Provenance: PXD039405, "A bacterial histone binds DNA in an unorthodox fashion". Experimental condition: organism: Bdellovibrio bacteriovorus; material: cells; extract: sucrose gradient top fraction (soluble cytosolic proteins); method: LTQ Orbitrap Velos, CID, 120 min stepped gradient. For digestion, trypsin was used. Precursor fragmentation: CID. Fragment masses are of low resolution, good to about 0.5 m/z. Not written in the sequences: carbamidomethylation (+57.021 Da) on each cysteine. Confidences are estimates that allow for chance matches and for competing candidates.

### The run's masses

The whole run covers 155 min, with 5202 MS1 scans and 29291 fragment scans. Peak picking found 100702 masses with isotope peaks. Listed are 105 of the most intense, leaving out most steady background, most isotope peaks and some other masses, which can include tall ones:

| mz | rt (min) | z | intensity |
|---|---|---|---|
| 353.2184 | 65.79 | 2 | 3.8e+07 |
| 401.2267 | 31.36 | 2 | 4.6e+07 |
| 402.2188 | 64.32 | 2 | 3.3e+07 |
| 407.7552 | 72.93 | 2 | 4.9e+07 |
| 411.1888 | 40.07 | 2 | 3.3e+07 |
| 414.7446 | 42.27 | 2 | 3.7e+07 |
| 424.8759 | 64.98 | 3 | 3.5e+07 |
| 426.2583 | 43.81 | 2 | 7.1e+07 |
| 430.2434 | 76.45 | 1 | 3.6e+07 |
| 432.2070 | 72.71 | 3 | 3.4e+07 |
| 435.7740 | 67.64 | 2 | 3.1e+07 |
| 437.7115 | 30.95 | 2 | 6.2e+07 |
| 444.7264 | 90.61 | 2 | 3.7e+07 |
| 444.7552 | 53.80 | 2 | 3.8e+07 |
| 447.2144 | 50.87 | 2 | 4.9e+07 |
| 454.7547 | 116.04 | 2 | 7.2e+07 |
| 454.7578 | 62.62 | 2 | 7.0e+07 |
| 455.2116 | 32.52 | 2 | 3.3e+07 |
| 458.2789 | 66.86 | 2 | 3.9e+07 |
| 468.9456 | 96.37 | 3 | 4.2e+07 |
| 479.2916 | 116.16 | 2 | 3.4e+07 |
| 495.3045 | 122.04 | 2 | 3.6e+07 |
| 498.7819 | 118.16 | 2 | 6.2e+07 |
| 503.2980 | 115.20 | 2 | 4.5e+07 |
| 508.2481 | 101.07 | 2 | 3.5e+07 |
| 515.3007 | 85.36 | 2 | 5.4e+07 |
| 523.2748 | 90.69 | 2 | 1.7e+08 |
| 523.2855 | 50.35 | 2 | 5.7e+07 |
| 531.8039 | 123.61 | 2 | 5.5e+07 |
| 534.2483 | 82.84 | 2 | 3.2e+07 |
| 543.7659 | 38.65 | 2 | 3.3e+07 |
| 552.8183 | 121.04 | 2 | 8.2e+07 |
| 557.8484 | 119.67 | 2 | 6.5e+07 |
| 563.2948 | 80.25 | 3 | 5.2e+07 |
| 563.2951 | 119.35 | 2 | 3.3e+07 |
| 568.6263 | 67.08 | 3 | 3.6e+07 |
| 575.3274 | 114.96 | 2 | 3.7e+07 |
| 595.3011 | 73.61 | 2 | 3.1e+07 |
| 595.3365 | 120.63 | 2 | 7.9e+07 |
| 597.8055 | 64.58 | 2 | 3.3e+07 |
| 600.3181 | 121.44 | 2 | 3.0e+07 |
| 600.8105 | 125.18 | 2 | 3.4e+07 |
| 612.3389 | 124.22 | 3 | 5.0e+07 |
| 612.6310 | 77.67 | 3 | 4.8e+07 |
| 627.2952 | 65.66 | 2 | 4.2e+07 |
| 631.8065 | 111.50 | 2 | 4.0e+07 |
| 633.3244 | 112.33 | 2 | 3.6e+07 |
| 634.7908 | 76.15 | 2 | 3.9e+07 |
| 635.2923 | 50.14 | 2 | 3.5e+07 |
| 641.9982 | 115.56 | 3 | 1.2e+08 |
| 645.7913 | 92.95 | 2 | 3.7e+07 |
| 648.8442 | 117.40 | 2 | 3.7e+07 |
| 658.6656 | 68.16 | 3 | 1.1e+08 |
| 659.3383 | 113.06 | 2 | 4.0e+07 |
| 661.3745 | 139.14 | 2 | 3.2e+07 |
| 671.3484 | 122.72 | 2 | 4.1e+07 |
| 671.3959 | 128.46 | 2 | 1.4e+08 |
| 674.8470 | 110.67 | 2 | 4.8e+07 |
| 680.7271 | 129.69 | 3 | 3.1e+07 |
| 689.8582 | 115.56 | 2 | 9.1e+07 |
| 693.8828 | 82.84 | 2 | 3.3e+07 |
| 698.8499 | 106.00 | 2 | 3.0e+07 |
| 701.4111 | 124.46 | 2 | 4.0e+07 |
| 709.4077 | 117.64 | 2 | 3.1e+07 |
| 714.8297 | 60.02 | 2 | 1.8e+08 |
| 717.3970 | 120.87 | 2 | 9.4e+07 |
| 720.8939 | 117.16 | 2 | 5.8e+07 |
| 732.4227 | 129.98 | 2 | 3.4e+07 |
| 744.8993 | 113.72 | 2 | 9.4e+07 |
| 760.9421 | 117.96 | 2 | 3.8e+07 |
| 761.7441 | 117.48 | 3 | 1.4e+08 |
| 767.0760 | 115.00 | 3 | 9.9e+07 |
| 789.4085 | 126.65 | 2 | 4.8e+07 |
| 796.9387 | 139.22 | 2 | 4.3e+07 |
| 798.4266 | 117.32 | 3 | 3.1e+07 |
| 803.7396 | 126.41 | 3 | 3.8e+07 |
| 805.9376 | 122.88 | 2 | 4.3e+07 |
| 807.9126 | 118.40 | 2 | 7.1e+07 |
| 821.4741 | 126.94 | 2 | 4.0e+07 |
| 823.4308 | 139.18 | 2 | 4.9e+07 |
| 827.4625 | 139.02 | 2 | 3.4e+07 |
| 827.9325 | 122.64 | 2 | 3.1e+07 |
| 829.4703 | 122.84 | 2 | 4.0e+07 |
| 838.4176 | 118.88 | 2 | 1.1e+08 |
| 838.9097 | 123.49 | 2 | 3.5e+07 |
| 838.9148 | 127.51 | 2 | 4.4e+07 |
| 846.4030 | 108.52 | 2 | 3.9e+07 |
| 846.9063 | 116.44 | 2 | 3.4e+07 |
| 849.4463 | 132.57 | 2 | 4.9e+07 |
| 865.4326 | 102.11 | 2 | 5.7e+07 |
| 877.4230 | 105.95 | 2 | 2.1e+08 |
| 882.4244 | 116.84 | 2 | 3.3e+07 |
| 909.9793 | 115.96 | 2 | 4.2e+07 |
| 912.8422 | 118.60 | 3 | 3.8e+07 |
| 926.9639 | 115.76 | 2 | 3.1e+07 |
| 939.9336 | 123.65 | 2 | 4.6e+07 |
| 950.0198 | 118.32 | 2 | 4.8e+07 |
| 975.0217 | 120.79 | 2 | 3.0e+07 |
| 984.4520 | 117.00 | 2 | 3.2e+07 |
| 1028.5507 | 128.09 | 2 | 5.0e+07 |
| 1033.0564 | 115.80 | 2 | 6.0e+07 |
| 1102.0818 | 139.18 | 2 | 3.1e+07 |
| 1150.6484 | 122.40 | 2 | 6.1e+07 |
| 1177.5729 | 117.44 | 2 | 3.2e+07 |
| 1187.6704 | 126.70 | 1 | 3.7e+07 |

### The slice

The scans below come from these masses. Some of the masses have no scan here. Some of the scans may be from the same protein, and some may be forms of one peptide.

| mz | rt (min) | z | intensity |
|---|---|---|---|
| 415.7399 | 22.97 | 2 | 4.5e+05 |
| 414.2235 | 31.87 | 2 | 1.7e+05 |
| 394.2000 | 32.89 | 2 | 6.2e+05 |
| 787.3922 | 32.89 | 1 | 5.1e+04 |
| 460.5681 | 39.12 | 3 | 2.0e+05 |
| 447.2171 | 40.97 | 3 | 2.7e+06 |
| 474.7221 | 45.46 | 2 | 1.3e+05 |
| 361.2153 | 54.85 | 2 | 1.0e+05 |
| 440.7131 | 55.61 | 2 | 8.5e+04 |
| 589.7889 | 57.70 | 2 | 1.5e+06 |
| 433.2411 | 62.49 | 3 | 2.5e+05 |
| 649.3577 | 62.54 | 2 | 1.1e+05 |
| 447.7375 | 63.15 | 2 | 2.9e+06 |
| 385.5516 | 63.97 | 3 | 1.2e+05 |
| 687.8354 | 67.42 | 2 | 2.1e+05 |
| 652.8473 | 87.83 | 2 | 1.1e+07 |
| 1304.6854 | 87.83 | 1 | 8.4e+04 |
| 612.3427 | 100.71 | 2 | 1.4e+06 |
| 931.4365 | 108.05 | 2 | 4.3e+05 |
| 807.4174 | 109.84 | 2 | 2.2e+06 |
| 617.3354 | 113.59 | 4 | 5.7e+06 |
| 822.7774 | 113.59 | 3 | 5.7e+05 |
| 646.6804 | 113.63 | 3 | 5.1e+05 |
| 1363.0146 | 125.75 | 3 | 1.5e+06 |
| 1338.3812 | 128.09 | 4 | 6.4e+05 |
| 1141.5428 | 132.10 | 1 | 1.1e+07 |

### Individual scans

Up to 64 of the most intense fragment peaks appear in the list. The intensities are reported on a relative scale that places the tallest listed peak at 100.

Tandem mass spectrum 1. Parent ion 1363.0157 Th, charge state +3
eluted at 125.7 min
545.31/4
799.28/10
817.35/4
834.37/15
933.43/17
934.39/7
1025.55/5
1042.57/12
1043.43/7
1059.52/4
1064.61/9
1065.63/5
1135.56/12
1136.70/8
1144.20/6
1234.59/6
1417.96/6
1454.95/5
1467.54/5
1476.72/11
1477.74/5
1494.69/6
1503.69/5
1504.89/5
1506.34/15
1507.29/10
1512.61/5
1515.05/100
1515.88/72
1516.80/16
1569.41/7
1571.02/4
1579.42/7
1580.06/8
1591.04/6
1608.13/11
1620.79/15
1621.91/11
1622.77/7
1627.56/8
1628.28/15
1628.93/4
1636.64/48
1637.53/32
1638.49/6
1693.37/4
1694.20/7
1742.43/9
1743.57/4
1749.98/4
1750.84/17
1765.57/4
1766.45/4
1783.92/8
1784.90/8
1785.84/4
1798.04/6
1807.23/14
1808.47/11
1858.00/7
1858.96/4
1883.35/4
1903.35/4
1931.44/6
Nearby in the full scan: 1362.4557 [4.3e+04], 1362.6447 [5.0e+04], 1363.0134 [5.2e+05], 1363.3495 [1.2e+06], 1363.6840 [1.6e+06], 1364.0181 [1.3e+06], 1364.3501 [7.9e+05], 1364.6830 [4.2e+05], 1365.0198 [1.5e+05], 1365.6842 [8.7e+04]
Fragment ions: nothing assigned
Best match: unidentified

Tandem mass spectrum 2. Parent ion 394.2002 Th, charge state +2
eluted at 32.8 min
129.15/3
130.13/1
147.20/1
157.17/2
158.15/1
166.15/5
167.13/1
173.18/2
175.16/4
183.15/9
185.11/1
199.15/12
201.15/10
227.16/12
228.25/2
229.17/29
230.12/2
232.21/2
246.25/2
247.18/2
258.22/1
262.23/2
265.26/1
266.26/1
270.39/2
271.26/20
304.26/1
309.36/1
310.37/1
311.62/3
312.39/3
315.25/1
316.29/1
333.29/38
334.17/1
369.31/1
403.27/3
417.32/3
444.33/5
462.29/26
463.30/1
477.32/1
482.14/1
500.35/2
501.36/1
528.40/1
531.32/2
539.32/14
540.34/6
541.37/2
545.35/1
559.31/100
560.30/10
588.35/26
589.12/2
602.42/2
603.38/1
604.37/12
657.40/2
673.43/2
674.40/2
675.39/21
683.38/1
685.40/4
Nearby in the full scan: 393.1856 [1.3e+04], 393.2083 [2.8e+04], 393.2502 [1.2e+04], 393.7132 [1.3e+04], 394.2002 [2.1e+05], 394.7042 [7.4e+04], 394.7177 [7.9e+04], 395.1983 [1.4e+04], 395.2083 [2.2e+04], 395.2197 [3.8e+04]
Fragment ions:
mz,ion
175.16,y1 +R
232.21,y2 +G
333.29,y3 +T
462.29,y4 +E
559.31,y5 +P
674.40,y6 +D
229.17,b2 +LD
157.17,y1-H2O
444.33,y4-H2O
271.26,y5-H2O(2+)
657.40,y6-NH3
201.15,a2
463.30,y4 iso1
560.30,y5 iso1
Best match: LDPETGR
Confidence in the match: 0.99
Other candidates: nothing close
Source protein: Serine hydroxymethyltransferase (glyA, Q6MLK1)

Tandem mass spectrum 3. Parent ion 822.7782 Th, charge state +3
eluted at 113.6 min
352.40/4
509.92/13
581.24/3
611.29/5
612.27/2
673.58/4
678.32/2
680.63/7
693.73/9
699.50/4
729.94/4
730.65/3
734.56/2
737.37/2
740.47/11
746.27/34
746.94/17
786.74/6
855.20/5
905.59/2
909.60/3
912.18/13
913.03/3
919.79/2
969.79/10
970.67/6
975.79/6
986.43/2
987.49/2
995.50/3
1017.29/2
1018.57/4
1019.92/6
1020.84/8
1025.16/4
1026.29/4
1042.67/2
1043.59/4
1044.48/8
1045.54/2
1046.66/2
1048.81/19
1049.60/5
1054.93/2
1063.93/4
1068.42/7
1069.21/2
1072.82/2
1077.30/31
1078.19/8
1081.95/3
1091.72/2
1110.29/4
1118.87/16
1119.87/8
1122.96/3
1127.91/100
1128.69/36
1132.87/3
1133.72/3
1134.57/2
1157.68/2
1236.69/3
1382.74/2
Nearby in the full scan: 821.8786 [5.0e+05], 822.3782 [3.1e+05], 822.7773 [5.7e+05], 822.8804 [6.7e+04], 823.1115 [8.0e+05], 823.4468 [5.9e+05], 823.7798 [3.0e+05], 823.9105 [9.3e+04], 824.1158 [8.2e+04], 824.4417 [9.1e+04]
Fragment ions:
mz,ion
905.59,y8
1018.57,y9 +L
509.92,y9(2+)
673.58,y12(2+) +LVD
729.94,y13(2+) +I
786.74,y14(2+) +L
855.20,y15(2+) +H
912.18,y16(2+) +N
969.79,y17(2+) +D
1048.81,y19(2+) +GT
1077.30,y20(2+) +G
1127.91,y21(2+) +T
1025.16,b19(2+)
1118.87,y21-H2O(2+)
746.27,y21-H2O(3+)
740.47,b8-H2O
693.73,y19-H2O(3+) or y19-NH3(3+)
Best match: LVTGGTDNHLILVDLSDREITGK
Confidence in the match: 0.99
Other candidates: nothing close
Source protein: Serine hydroxymethyltransferase (glyA, Q6MLK1)

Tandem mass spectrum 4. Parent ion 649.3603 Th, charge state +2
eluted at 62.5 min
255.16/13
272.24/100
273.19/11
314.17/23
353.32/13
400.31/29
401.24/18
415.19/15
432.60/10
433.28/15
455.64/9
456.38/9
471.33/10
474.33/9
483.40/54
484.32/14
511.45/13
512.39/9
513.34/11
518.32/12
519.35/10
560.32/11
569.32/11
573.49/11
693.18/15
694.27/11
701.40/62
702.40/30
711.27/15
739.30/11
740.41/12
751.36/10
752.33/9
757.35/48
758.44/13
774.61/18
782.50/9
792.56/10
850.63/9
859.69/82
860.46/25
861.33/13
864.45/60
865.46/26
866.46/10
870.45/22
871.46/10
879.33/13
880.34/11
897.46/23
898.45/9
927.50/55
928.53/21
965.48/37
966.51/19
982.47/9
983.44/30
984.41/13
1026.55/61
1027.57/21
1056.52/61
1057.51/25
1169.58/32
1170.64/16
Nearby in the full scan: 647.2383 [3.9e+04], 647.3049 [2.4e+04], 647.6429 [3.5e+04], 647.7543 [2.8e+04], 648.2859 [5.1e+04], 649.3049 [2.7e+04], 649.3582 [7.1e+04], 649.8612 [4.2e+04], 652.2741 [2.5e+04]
Fragment ions:
mz,ion
272.24,y2 +PR
401.24,y3 +E
757.35,y6 +QVE
870.45,y7 +L
927.50,y8 +G
1056.52,y9 +E
1169.58,y10 +L
897.46,b8
1026.55,b9 +E
255.16,y2-NH3
751.36,b7-NH3
400.31,a4
740.41,a7 or y6-NH3
758.44,y6 iso1
871.46,y7 iso1
898.45,b8 iso1
928.53,y8 iso1
1027.57,b9 iso1
1057.51,y9 iso1
1170.64,y10 iso1
Best match: KLEGLQVEEPR
Confidence in the match: 0.99
Other candidates: nothing close
Source protein: SAM-dependent methyltransferase (Bd3292, Q6MI77)

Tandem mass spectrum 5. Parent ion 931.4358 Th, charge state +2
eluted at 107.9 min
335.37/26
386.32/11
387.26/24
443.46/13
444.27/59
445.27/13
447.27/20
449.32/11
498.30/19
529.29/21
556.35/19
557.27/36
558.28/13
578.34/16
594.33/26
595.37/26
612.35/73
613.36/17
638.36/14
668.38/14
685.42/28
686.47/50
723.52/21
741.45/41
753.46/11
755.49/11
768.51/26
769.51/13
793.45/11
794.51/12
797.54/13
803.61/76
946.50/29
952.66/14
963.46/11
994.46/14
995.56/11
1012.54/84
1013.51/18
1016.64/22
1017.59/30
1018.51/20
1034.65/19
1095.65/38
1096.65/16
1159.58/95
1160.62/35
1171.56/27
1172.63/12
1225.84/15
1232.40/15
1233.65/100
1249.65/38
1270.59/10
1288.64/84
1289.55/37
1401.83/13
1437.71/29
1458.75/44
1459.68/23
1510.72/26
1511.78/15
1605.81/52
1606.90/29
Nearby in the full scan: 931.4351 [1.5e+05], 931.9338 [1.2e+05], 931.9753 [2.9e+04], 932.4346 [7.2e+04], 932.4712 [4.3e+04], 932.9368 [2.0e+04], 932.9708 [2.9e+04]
Fragment ions:
mz,ion
335.37,y3 +TSK
498.30,y4 +Y
612.35,y5 +N
741.45,y6 +E
1012.54,y9 +IAS
1159.58,y10 +M[Oxidation]
1288.64,y11 +E
1401.83,y12 +L
1458.75,y13 +G
1605.81,y14 +F
803.61,y14(2+)
963.46,b8
1034.65,b9 +A
594.33,y5-H2O
1270.59,y11-H2O
386.32,b3-H2O
387.26,b3-NH3
444.27,b4-NH3
556.35,b5-H2O
557.27,b5-NH3
685.42,b6-H2O
946.50,b8-NH3
1016.64,b9-H2O
1233.65,b11-NH3
1510.72,b13-NH3
445.27,b4-NH3 iso1
558.28,b5-NH3 iso1
613.36,y5 iso1
1013.51,y9 iso1
1160.62,y10 iso1
1289.55,y11 iso1
1459.68,y13 iso1
1511.78,b13-NH3 iso1
1606.90,y14 iso1
Best match: QQFGLEM[Oxidation]IASENYTSK
Confidence in the match: 0.99
Other candidates: nothing close
Source protein: Serine hydroxymethyltransferase (glyA, Q6MLK1)

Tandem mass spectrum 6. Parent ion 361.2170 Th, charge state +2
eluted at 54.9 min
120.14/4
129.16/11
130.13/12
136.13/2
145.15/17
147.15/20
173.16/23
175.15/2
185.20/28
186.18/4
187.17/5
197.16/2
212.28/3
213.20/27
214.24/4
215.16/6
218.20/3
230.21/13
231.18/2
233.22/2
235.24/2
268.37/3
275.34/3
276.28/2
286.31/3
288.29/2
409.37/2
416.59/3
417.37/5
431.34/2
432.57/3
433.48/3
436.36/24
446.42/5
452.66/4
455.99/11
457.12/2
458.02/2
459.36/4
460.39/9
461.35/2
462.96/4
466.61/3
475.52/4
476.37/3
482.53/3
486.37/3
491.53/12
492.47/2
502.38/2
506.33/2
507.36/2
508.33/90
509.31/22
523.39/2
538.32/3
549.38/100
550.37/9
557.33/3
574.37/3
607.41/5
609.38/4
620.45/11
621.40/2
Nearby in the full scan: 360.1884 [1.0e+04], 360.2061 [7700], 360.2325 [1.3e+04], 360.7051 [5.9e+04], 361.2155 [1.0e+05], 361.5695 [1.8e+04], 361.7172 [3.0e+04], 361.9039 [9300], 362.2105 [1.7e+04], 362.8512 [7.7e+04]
Fragment ions:
mz,ion
147.15,y1 +K
218.20,y2 +A
436.36,y4 +AF
549.38,y5 +L
620.45,y6 +A
173.16,b2 +TA
286.31,b3 +L
129.16,y1-H2O
130.13,y1-NH3
486.37,b5-H2O
557.33,b6-H2O
145.15,a2
120.14,immonium F
550.37,y5 iso1
621.40,y6 iso1
Best match: TALAFAK
Confidence in the match: 0.98
Other candidates: nothing close
Source protein: SAM-dependent methyltransferase (Bd3292, Q6MI77)

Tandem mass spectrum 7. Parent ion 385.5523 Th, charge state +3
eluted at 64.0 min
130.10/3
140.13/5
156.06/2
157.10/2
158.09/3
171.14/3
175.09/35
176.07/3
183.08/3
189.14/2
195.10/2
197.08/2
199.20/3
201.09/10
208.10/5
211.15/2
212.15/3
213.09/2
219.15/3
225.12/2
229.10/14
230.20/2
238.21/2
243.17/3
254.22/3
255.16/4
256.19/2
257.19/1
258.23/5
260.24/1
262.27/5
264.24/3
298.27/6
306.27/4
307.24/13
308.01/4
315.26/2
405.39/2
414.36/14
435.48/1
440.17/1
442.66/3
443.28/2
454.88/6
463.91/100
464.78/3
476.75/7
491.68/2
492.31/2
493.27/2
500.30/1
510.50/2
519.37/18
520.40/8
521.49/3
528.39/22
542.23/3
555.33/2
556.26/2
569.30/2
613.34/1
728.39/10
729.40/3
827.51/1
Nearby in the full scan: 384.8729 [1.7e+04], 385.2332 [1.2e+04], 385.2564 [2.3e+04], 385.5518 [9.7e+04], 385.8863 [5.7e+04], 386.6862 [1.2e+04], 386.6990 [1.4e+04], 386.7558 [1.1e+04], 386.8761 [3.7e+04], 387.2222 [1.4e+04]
Fragment ions: nothing assigned
Best match: no confident match

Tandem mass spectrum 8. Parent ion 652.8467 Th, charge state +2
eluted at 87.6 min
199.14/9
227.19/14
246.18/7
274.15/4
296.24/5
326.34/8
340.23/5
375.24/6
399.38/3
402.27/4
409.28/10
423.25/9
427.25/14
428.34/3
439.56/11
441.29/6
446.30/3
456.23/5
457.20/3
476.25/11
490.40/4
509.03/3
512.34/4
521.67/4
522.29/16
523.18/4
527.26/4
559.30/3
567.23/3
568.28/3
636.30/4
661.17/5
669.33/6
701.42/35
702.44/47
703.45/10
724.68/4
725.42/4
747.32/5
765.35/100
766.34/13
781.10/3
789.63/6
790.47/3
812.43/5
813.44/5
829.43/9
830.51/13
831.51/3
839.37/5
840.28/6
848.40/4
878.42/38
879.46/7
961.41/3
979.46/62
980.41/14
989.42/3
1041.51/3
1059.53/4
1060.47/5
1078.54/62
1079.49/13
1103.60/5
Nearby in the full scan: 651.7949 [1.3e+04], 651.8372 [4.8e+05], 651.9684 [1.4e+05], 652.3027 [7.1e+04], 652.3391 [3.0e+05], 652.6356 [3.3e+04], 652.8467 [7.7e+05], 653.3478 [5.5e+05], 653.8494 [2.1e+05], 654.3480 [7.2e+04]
Fragment ions:
mz,ion
246.18,y2 +AR
375.24,y3 +E
476.25,y4 +T
636.30,y5 +C
765.35,y6 +E
878.42,y7 +L
439.56,y7(2+)
979.46,y8 +T
1078.54,y9 +V
227.19,b2 +II
326.34,b3 +V
427.25,b4 +T
829.43,b7 +LEC
1059.53,b9 +TE
747.32,y6-H2O
961.41,y8-H2O
1060.47,y9-H2O
409.28,b4-H2O
522.29,b5-H2O
1041.51,b9-H2O
199.14,a2
399.38,a4
428.34,b4 iso1
523.18,b5-H2O iso1
766.34,y6 iso1
879.46,y7 iso1
980.41,y8 iso1
1079.49,y9 iso1
Best match: IIVTLECTEAR
Confidence in the match: 0.99
Other candidates: nothing close
Source protein: Large ribosomal subunit protein bL33 (rpmG, A0A1Z3N7D4)

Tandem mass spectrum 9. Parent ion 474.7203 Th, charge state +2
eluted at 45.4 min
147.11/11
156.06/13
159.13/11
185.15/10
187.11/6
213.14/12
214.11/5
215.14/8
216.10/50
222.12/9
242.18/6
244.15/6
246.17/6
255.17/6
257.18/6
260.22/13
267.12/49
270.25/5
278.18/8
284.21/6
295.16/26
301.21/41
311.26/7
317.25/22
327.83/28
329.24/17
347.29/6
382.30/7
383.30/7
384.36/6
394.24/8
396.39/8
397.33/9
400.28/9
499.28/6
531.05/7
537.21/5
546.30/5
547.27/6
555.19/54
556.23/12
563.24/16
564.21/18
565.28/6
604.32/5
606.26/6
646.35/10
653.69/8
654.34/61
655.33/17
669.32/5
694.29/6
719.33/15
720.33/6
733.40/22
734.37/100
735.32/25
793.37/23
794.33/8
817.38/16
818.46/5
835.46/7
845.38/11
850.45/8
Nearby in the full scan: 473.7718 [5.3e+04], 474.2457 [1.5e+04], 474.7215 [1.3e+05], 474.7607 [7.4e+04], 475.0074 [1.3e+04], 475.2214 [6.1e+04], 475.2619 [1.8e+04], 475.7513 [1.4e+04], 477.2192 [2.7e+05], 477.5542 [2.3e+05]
Fragment ions:
mz,ion
156.06,y1 +H
255.17,y2 +V
555.19,y4 +HY
278.18,y4(2+)
654.34,y5 +V
327.83,y5(2+)
817.38,y6 +Y
295.16,b2 +MY
394.24,b3 +V
694.29,b5 +HY
793.37,b6 +V
397.33,b6(2+)
537.21,y4-H2O
267.12,a2
556.23,y4 iso1
655.33,y5 iso1
794.33,b6 iso1
818.46,y6 iso1
Best match: MYVHYVH
Confidence in the match: 0.90
Other candidates: nothing close
Source protein: SAM-dependent methyltransferase (Bd3292, Q6MI77)

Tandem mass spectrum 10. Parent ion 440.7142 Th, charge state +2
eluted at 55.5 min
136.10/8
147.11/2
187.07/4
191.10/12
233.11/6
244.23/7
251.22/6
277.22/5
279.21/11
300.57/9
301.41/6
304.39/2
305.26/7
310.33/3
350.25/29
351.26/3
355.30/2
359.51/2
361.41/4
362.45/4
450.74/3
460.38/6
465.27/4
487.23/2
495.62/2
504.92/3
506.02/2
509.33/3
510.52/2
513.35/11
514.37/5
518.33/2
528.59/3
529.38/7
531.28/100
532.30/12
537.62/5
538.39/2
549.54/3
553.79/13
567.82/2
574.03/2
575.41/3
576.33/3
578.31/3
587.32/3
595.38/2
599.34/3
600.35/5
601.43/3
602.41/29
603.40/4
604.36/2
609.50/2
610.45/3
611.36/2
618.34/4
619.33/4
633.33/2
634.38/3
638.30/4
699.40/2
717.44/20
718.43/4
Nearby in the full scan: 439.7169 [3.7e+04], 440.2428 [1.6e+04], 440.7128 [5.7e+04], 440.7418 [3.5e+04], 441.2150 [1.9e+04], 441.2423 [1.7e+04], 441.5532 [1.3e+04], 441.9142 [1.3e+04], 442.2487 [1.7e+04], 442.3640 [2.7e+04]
Fragment ions: nothing assigned
Best match: no peptide assigned

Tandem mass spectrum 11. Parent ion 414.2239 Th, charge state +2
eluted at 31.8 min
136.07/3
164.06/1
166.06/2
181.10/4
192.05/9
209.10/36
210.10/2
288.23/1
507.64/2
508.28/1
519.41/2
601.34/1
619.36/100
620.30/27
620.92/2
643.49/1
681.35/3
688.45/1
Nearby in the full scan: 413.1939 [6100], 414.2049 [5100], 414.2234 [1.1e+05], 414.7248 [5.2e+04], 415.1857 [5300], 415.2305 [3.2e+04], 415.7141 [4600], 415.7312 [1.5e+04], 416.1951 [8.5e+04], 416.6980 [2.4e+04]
Fragment ions:
mz,ion
619.36,y5
209.10,b2 +AH
681.35,b6
192.05,b2-NH3
181.10,a2
620.30,y5 iso1
Best match: AHPEVFK
Confidence in the match: 0.55
Other candidates: nothing close
Source protein: TolR-like protein, putative (Bd1480, Q6MMY9), if the peptide is right

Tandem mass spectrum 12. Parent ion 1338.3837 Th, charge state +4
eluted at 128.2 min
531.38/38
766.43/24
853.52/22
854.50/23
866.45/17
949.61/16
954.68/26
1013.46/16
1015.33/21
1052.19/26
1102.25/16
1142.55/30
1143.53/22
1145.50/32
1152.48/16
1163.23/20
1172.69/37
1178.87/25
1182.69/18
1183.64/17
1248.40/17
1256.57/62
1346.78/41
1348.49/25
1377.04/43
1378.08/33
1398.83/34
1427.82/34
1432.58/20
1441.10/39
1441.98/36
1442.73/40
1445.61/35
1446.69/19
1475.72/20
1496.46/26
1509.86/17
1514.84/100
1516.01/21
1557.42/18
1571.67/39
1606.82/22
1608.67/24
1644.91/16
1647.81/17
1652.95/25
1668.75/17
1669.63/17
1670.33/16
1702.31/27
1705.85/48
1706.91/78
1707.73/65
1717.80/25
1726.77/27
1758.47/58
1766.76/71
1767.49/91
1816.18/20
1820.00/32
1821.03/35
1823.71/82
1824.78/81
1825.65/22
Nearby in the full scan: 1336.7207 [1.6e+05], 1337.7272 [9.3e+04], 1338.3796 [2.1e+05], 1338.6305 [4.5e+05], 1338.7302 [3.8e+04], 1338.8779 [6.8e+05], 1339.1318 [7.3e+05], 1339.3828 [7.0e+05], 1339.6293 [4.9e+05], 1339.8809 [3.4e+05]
Fragment ions: nothing assigned
Best match: none found

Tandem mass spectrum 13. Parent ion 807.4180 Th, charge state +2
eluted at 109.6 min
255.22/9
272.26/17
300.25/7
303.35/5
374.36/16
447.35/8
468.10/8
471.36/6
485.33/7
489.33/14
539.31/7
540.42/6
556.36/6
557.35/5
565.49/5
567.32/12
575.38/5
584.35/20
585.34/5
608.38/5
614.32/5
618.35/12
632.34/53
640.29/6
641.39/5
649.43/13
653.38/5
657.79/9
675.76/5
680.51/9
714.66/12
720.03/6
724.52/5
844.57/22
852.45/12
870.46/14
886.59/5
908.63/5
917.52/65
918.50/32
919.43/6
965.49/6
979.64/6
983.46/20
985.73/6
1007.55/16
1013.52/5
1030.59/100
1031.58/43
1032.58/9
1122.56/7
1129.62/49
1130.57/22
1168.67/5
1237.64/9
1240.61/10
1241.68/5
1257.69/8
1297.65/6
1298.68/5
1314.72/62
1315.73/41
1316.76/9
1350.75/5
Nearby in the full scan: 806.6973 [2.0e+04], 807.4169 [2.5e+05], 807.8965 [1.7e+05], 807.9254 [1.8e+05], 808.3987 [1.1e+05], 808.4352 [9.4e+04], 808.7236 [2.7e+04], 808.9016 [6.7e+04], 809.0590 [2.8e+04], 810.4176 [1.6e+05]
Fragment ions:
mz,ion
303.35,y3 +GVK
374.36,y4 +A
489.33,y5 +D
618.35,y6 +E
917.52,y9 +NNA
1030.59,y10 +L
1129.62,y11 +V
565.49,y11(2+)
1257.69,y12 +Q
1314.72,y13 +G
657.79,y13(2+)
714.66,y14(2+) +I
300.25,b2 +WI
485.33,b4 +GQ
584.35,b5 +V
1240.61,b11
471.36,y5-H2O
1013.52,y10-NH3
1297.65,y13-NH3
567.32,b5-NH3
680.51,b6-NH3
908.63,b8-NH3
979.64,b9-NH3
1350.75,b13-H2O
272.26,a2
556.36,a5
585.34,b5 iso1
918.50,y9 iso1
1031.58,y10 iso1
1130.57,y11 iso1
1241.68,b11 iso1
1298.68,y13-NH3 iso1
1315.73,y13 iso1
Best match: WIGQVLNNAEDAGVK
Confidence in the match: 0.99
Other candidates: nothing close
Source protein: Serine hydroxymethyltransferase (glyA, Q6MLK1)

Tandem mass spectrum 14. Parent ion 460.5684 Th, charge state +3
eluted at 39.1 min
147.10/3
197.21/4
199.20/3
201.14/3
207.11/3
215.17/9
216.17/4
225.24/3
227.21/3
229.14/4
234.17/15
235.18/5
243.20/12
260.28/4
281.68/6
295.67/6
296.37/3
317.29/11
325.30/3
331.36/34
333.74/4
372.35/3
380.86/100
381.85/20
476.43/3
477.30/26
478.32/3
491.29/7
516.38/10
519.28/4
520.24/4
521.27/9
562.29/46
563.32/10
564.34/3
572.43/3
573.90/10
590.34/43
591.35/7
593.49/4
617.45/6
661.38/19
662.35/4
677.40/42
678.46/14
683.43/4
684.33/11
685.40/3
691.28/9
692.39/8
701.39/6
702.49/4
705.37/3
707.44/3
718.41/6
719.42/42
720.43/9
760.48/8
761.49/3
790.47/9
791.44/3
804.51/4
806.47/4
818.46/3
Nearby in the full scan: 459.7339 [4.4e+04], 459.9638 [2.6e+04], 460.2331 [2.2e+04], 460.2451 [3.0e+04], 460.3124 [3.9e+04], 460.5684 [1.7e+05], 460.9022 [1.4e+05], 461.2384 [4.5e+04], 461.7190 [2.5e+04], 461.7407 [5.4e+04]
Fragment ions:
mz,ion
234.17,y2 +SK
477.30,y4 +QD
590.34,y5 +L
719.42,y6 +E
818.46,y7 +V
593.49,y12(2+)
491.29,b6
562.29,b7 +A
281.68,b7(2+)
661.38,b8 +V
331.36,b8(2+)
790.47,b9 +E
516.38,b11(2+) +LQ
573.90,b12(2+) +D
617.45,b13(2+) +S
701.39,y6-H2O
478.32,y4 iso1
563.32,b7 iso1
591.35,y5 iso1
662.35,b8 iso1
720.43,y6 iso1
791.44,b9 iso1
Best match: GHPAGAAVELQDSK
Confidence in the match: 0.99
Other candidates: nothing close
Source protein: SAM-dependent methyltransferase (Bd3292, Q6MI77)

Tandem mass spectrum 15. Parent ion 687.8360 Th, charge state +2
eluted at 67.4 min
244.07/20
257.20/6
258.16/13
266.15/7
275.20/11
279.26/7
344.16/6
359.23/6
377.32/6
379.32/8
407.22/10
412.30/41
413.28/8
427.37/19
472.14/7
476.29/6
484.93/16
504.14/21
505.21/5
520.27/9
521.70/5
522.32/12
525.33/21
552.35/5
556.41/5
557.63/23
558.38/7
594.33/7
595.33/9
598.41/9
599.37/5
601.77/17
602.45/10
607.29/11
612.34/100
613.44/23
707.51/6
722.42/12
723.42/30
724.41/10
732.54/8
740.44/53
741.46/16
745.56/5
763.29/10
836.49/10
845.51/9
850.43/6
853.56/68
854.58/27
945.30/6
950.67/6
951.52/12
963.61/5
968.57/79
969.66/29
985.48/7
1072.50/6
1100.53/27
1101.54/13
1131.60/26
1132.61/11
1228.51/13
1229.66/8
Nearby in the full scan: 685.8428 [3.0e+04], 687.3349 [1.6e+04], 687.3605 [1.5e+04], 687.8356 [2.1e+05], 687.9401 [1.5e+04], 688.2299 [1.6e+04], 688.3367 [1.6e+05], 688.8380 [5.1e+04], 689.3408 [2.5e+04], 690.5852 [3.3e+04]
Fragment ions:
mz,ion
275.20,y2 +QK
412.30,y3 +H
525.33,y4 +L
612.34,y5 +S
740.44,y6 +Q
853.56,y7 +L
427.37,y7(2+)
968.57,y8 +D
484.93,y8(2+)
1131.60,y9 +Y
601.77,y10(2+) +A
244.07,b3 +DGA
407.22,b4 +Y
522.32,b5 +D
763.29,b7 +LQ
850.43,b8 +S
963.61,b9 +L
1100.53,b10 +H
1228.51,b11 +Q
257.20,y2-H2O
258.16,y2-NH3
594.33,y5-H2O
595.33,y5-NH3
722.42,y6-H2O
723.42,y6-NH3
836.49,y7-NH3
950.67,y8-H2O
951.52,y8-NH3
504.14,b5-H2O
379.32,a4
607.29,a6
1072.50,a10
413.28,y3 iso1
613.44,y5 iso1
724.41,y6-NH3 iso1
741.46,y6 iso1
854.58,y7 iso1
969.66,y8 iso1
1101.54,b10 iso1
1132.61,y9 iso1
1229.66,b11 iso1
Best match: DGAYDLQSLHQK
Confidence in the match: 0.99
Other candidates: nothing close
Source protein: TolR-like protein, putative (Bd1480, Q6MMY9)

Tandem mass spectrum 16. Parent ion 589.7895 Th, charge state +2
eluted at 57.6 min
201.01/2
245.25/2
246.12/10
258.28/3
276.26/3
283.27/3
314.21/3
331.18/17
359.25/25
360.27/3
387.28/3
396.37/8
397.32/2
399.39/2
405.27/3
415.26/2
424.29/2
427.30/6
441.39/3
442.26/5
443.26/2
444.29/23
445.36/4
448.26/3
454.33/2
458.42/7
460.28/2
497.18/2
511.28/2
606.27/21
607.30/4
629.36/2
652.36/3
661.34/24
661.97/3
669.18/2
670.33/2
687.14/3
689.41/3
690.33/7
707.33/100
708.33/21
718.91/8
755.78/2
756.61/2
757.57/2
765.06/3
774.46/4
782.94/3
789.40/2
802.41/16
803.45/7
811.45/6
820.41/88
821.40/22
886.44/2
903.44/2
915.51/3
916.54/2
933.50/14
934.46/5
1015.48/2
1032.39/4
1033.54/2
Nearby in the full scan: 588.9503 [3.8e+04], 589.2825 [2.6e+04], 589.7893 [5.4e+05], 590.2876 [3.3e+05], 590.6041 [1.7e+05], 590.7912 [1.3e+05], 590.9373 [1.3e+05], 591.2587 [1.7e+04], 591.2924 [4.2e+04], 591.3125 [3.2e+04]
Fragment ions:
mz,ion
276.26,y2 +EK
405.27,y3 +E
606.27,y5 +NS
707.33,y6 +T
820.41,y7 +L
933.50,y8 +I
246.12,b3 +GGM
359.25,b4 +I
774.46,b8
903.44,b9 +E
1032.39,b10 +E
387.28,y3-H2O
689.41,y6-H2O
690.33,y6-NH3
802.41,y7-H2O
915.51,y8-H2O
670.33,b7-NH3
886.44,b9-NH3
1015.48,b10-NH3
331.18,a4
444.29,a5
360.27,b4 iso1
607.30,y5 iso1
708.33,y6 iso1
821.40,y7 iso1
934.46,y8 iso1
1033.54,b10 iso1
Best match: GGMILTNSEEK
Confidence in the match: 0.99
Other candidates: nothing close
Source protein: Serine hydroxymethyltransferase (glyA, Q6MLK1)

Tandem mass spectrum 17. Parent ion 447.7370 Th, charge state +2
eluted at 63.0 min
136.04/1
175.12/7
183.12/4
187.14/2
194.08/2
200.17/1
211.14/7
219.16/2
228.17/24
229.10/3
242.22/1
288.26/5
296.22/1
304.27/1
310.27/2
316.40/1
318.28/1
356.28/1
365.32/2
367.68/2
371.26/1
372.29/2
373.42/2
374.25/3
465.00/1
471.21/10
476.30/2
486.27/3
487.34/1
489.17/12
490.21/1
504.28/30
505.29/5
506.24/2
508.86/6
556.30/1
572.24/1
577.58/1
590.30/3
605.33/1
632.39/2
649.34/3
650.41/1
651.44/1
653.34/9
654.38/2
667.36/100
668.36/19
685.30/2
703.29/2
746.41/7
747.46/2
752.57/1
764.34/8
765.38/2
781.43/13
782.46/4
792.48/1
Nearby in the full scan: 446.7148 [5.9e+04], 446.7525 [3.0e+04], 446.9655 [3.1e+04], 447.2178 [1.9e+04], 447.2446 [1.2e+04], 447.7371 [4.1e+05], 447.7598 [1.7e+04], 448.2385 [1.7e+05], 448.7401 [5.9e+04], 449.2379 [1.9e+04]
Fragment ions:
mz,ion
175.12,y1 +R
288.26,y2 +I
504.28,y4 +DT
667.36,y5 +Y
781.43,y6 +N
228.17,b2 +LN
506.24,b4 +YD
372.29,y3-NH3
486.27,y4-H2O
649.34,y5-H2O
764.34,y6-NH3
211.14,b2-NH3
374.25,b3-NH3
489.17,b4-NH3
590.30,b5-NH3
487.34,y4-H2O iso1
490.21,b4-NH3 iso1
505.29,y4 iso1
650.41,y5-H2O iso1
668.36,y5 iso1
765.38,y6-NH3 iso1
782.46,y6 iso1
Best match: LNYDTIR
Confidence in the match: 0.50
Other candidates: INYDTIR (prob. 0.50)
Source protein: Serine hydroxymethyltransferase (glyA, Q6MLK1)

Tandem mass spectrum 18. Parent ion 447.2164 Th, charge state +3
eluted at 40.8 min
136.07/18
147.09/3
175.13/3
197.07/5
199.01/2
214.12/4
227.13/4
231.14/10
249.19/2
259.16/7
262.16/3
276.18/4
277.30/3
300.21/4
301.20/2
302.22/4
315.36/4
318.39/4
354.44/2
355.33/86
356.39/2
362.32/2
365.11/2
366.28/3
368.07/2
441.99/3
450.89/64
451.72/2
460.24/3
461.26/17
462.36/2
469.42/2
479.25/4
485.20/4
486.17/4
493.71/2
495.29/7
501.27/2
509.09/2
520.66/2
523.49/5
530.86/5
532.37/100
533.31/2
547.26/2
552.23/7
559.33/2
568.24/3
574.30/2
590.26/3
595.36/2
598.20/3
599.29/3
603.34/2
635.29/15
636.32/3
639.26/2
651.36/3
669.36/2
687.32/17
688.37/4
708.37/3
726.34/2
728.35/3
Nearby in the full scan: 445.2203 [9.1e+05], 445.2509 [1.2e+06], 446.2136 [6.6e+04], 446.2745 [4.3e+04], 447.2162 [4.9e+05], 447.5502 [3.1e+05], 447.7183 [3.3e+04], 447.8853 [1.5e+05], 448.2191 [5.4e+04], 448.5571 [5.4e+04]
Fragment ions: nothing assigned
Best match: no reliable match

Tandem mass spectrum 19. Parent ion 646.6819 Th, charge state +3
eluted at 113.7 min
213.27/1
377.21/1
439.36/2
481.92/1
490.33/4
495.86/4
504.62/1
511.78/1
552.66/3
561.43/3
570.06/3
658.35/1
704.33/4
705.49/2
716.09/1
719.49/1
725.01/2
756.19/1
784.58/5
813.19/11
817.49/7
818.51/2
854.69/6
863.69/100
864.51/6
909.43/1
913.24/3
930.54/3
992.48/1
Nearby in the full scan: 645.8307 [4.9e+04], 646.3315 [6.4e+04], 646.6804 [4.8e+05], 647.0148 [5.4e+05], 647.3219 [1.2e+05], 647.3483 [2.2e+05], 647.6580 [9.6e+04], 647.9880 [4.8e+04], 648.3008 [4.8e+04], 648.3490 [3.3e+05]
Compared with scan 3, the neutral mass is about 528.29 Da lighter. Moved by the same mass, divided by the ion's charge: scan 3's y8 to 377.21 (y3 here), y9 to 490.33 (y4 here), y19(2+) to 784.58 (y14(2+) here), y20(2+) to 813.19 (y15(2+) here), y21(2+) to 863.69 (y16(2+) here).
Fragment ions:
mz,ion
377.21,y3 +SDR
490.33,y4 +L
704.33,y6 +VD
817.49,y7 +L
930.54,y8 +I
784.58,y14(2+)
813.19,y15(2+) +G
863.69,y16(2+) +T
913.24,y17(2+) +V
561.43,b11(2+)
854.69,y16-H2O(2+)
439.36,b9-H2O(2+)
495.86,b10-H2O(2+)
818.51,y7 iso1
Best match: LVTGGTDNHLILVDLSDR
Confidence in the match: 0.99
Other candidates: nothing close
Source protein: Serine hydroxymethyltransferase (glyA, Q6MLK1)

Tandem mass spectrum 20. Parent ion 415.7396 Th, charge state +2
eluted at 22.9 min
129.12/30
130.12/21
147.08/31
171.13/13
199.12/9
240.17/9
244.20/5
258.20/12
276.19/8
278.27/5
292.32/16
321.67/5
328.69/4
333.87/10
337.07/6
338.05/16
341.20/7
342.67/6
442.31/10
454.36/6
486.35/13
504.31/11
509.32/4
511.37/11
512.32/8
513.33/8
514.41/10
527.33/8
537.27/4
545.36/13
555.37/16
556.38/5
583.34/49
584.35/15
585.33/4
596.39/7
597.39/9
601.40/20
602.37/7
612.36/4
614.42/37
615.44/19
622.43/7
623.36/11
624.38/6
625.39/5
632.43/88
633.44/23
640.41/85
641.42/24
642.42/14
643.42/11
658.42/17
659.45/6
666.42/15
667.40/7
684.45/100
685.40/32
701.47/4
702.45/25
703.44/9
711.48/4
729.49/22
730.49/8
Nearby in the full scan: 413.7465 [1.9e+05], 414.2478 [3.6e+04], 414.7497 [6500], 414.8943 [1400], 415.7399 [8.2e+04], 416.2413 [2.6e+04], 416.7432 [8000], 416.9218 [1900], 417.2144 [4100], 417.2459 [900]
Fragment ions:
mz,ion
147.08,y1 +K
276.19,y2 +E
545.36,y4 +RL
632.43,y5 +S
729.49,y6 +P
199.12,b2 +TP
442.31,b4 +SR
555.37,b5 +L
684.45,b6 +E
129.12,y1-H2O
711.48,y6-H2O
537.27,b5-H2O
666.42,b6-H2O
171.13,a2
258.20,a3 or y2-H2O
527.33,y4-H2O or a5
556.38,b5 iso1
633.44,y5 iso1
685.40,b6 iso1
730.49,y6 iso1
Best match: TPSRLEK
Confidence in the match: 0.98
Other candidates: nothing close
Source protein: Large ribosomal subunit protein bL33 (rpmG, A0A1Z3N7D4)

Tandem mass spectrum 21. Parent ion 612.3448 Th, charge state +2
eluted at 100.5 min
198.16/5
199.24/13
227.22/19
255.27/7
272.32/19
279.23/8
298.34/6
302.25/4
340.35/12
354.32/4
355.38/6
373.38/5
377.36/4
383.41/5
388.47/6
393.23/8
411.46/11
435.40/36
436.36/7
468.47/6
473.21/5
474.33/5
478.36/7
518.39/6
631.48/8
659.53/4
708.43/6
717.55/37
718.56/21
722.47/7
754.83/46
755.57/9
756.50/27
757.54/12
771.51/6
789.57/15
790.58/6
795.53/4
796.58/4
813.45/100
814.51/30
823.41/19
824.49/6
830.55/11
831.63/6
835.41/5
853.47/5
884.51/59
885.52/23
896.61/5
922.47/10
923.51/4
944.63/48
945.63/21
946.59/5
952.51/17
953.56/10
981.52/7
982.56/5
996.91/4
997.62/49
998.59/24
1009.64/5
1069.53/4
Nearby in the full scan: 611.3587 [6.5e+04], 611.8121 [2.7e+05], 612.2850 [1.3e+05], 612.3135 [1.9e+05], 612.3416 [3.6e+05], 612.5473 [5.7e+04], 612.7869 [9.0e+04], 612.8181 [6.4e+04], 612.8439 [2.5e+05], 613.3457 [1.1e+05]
Fragment ions:
mz,ion
272.32,y2 +PR
435.40,y3 +Y
756.50,y6 +YSA
813.45,y7 +G
884.51,y8 +A
997.62,y9 +I
227.22,b2 +LI
340.35,b3 +I
411.46,b4 +A
468.47,b5 +G
631.48,b6 +Y
718.56,b7 +S
789.57,b8 +A
952.51,b9 +Y
255.27,y2-NH3
795.53,y7-H2O
771.51,b8-H2O
199.24,a2
383.41,a4
436.36,y3 iso1
757.54,y6 iso1
790.58,b8 iso1
814.51,y7 iso1
885.52,y8 iso1
953.56,b9 iso1
998.59,y9 iso1
Best match: LIIAGYSAYPR
Confidence in the match: 0.99
Other candidates: nothing close
Source protein: Serine hydroxymethyltransferase (glyA, Q6MLK1)

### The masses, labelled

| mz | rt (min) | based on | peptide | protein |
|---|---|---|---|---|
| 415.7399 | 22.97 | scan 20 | TPSRLEK | rpmG |
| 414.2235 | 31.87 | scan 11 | AHPEVFK (uncertain) | TolR-like protein, putative (Q6MMY9), if the peptide is right |
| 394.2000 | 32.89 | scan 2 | LDPETGR | glyA |
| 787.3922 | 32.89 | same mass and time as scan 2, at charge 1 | LDPETGR | glyA |
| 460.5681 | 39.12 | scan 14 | GHPAGAAVELQDSK | SAM-dependent methyltransferase (Q6MI77) |
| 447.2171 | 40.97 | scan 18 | not assigned | - |
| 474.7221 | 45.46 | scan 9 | MYVHYVH | SAM-dependent methyltransferase (Q6MI77) |
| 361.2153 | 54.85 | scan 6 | TALAFAK | SAM-dependent methyltransferase (Q6MI77) |
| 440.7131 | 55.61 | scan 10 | not assigned | - |
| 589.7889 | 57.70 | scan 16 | GGMILTNSEEK | glyA |
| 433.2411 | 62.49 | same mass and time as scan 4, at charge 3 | KLEGLQVEEPR | SAM-dependent methyltransferase (Q6MI77) |
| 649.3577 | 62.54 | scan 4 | KLEGLQVEEPR | SAM-dependent methyltransferase (Q6MI77) |
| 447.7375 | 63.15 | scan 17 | LNYDTIR (I or L uncertain) | glyA |
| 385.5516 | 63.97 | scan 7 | not assigned | - |
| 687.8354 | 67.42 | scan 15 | DGAYDLQSLHQK | TolR-like protein, putative (Q6MMY9) |
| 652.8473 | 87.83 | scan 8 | IIVTLECTEAR | rpmG |
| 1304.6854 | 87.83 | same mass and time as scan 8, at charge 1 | IIVTLECTEAR | rpmG |
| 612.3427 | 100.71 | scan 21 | LIIAGYSAYPR | glyA |
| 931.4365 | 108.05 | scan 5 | QQFGLEM[Oxidation]IASENYTSK | glyA |
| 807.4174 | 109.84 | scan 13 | WIGQVLNNAEDAGVK | glyA |
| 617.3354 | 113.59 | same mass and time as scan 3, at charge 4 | LVTGGTDNHLILVDLSDREITGK | glyA |
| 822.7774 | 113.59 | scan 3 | LVTGGTDNHLILVDLSDREITGK | glyA |
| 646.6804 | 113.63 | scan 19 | LVTGGTDNHLILVDLSDR | glyA |
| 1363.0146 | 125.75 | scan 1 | not assigned | - |
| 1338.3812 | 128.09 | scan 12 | not assigned | - |
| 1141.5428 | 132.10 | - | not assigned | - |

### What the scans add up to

- Scans 2, 3, 5, 13, 16, 17, 19 and 21: 8 peptides of Serine hydroxymethyltransferase (glyA, Q6MLK1). These scans cover residues 26-41, 147-160, 170-180, 237-247, 308-330 and 384-398 of its 415 residues.
- Scans 4, 6, 9 and 14: 4 peptides of SAM-dependent methyltransferase (Bd3292, Q6MI77). These scans cover residues 33-46, 183-193, 297-303 and 428-434 of its 434 residues.
- Scans 8 and 20: 2 peptides of Large ribosomal subunit protein bL33 (rpmG, A0A1Z3N7D4). These scans cover residues 8-18 and 36-42 of its 59 residues.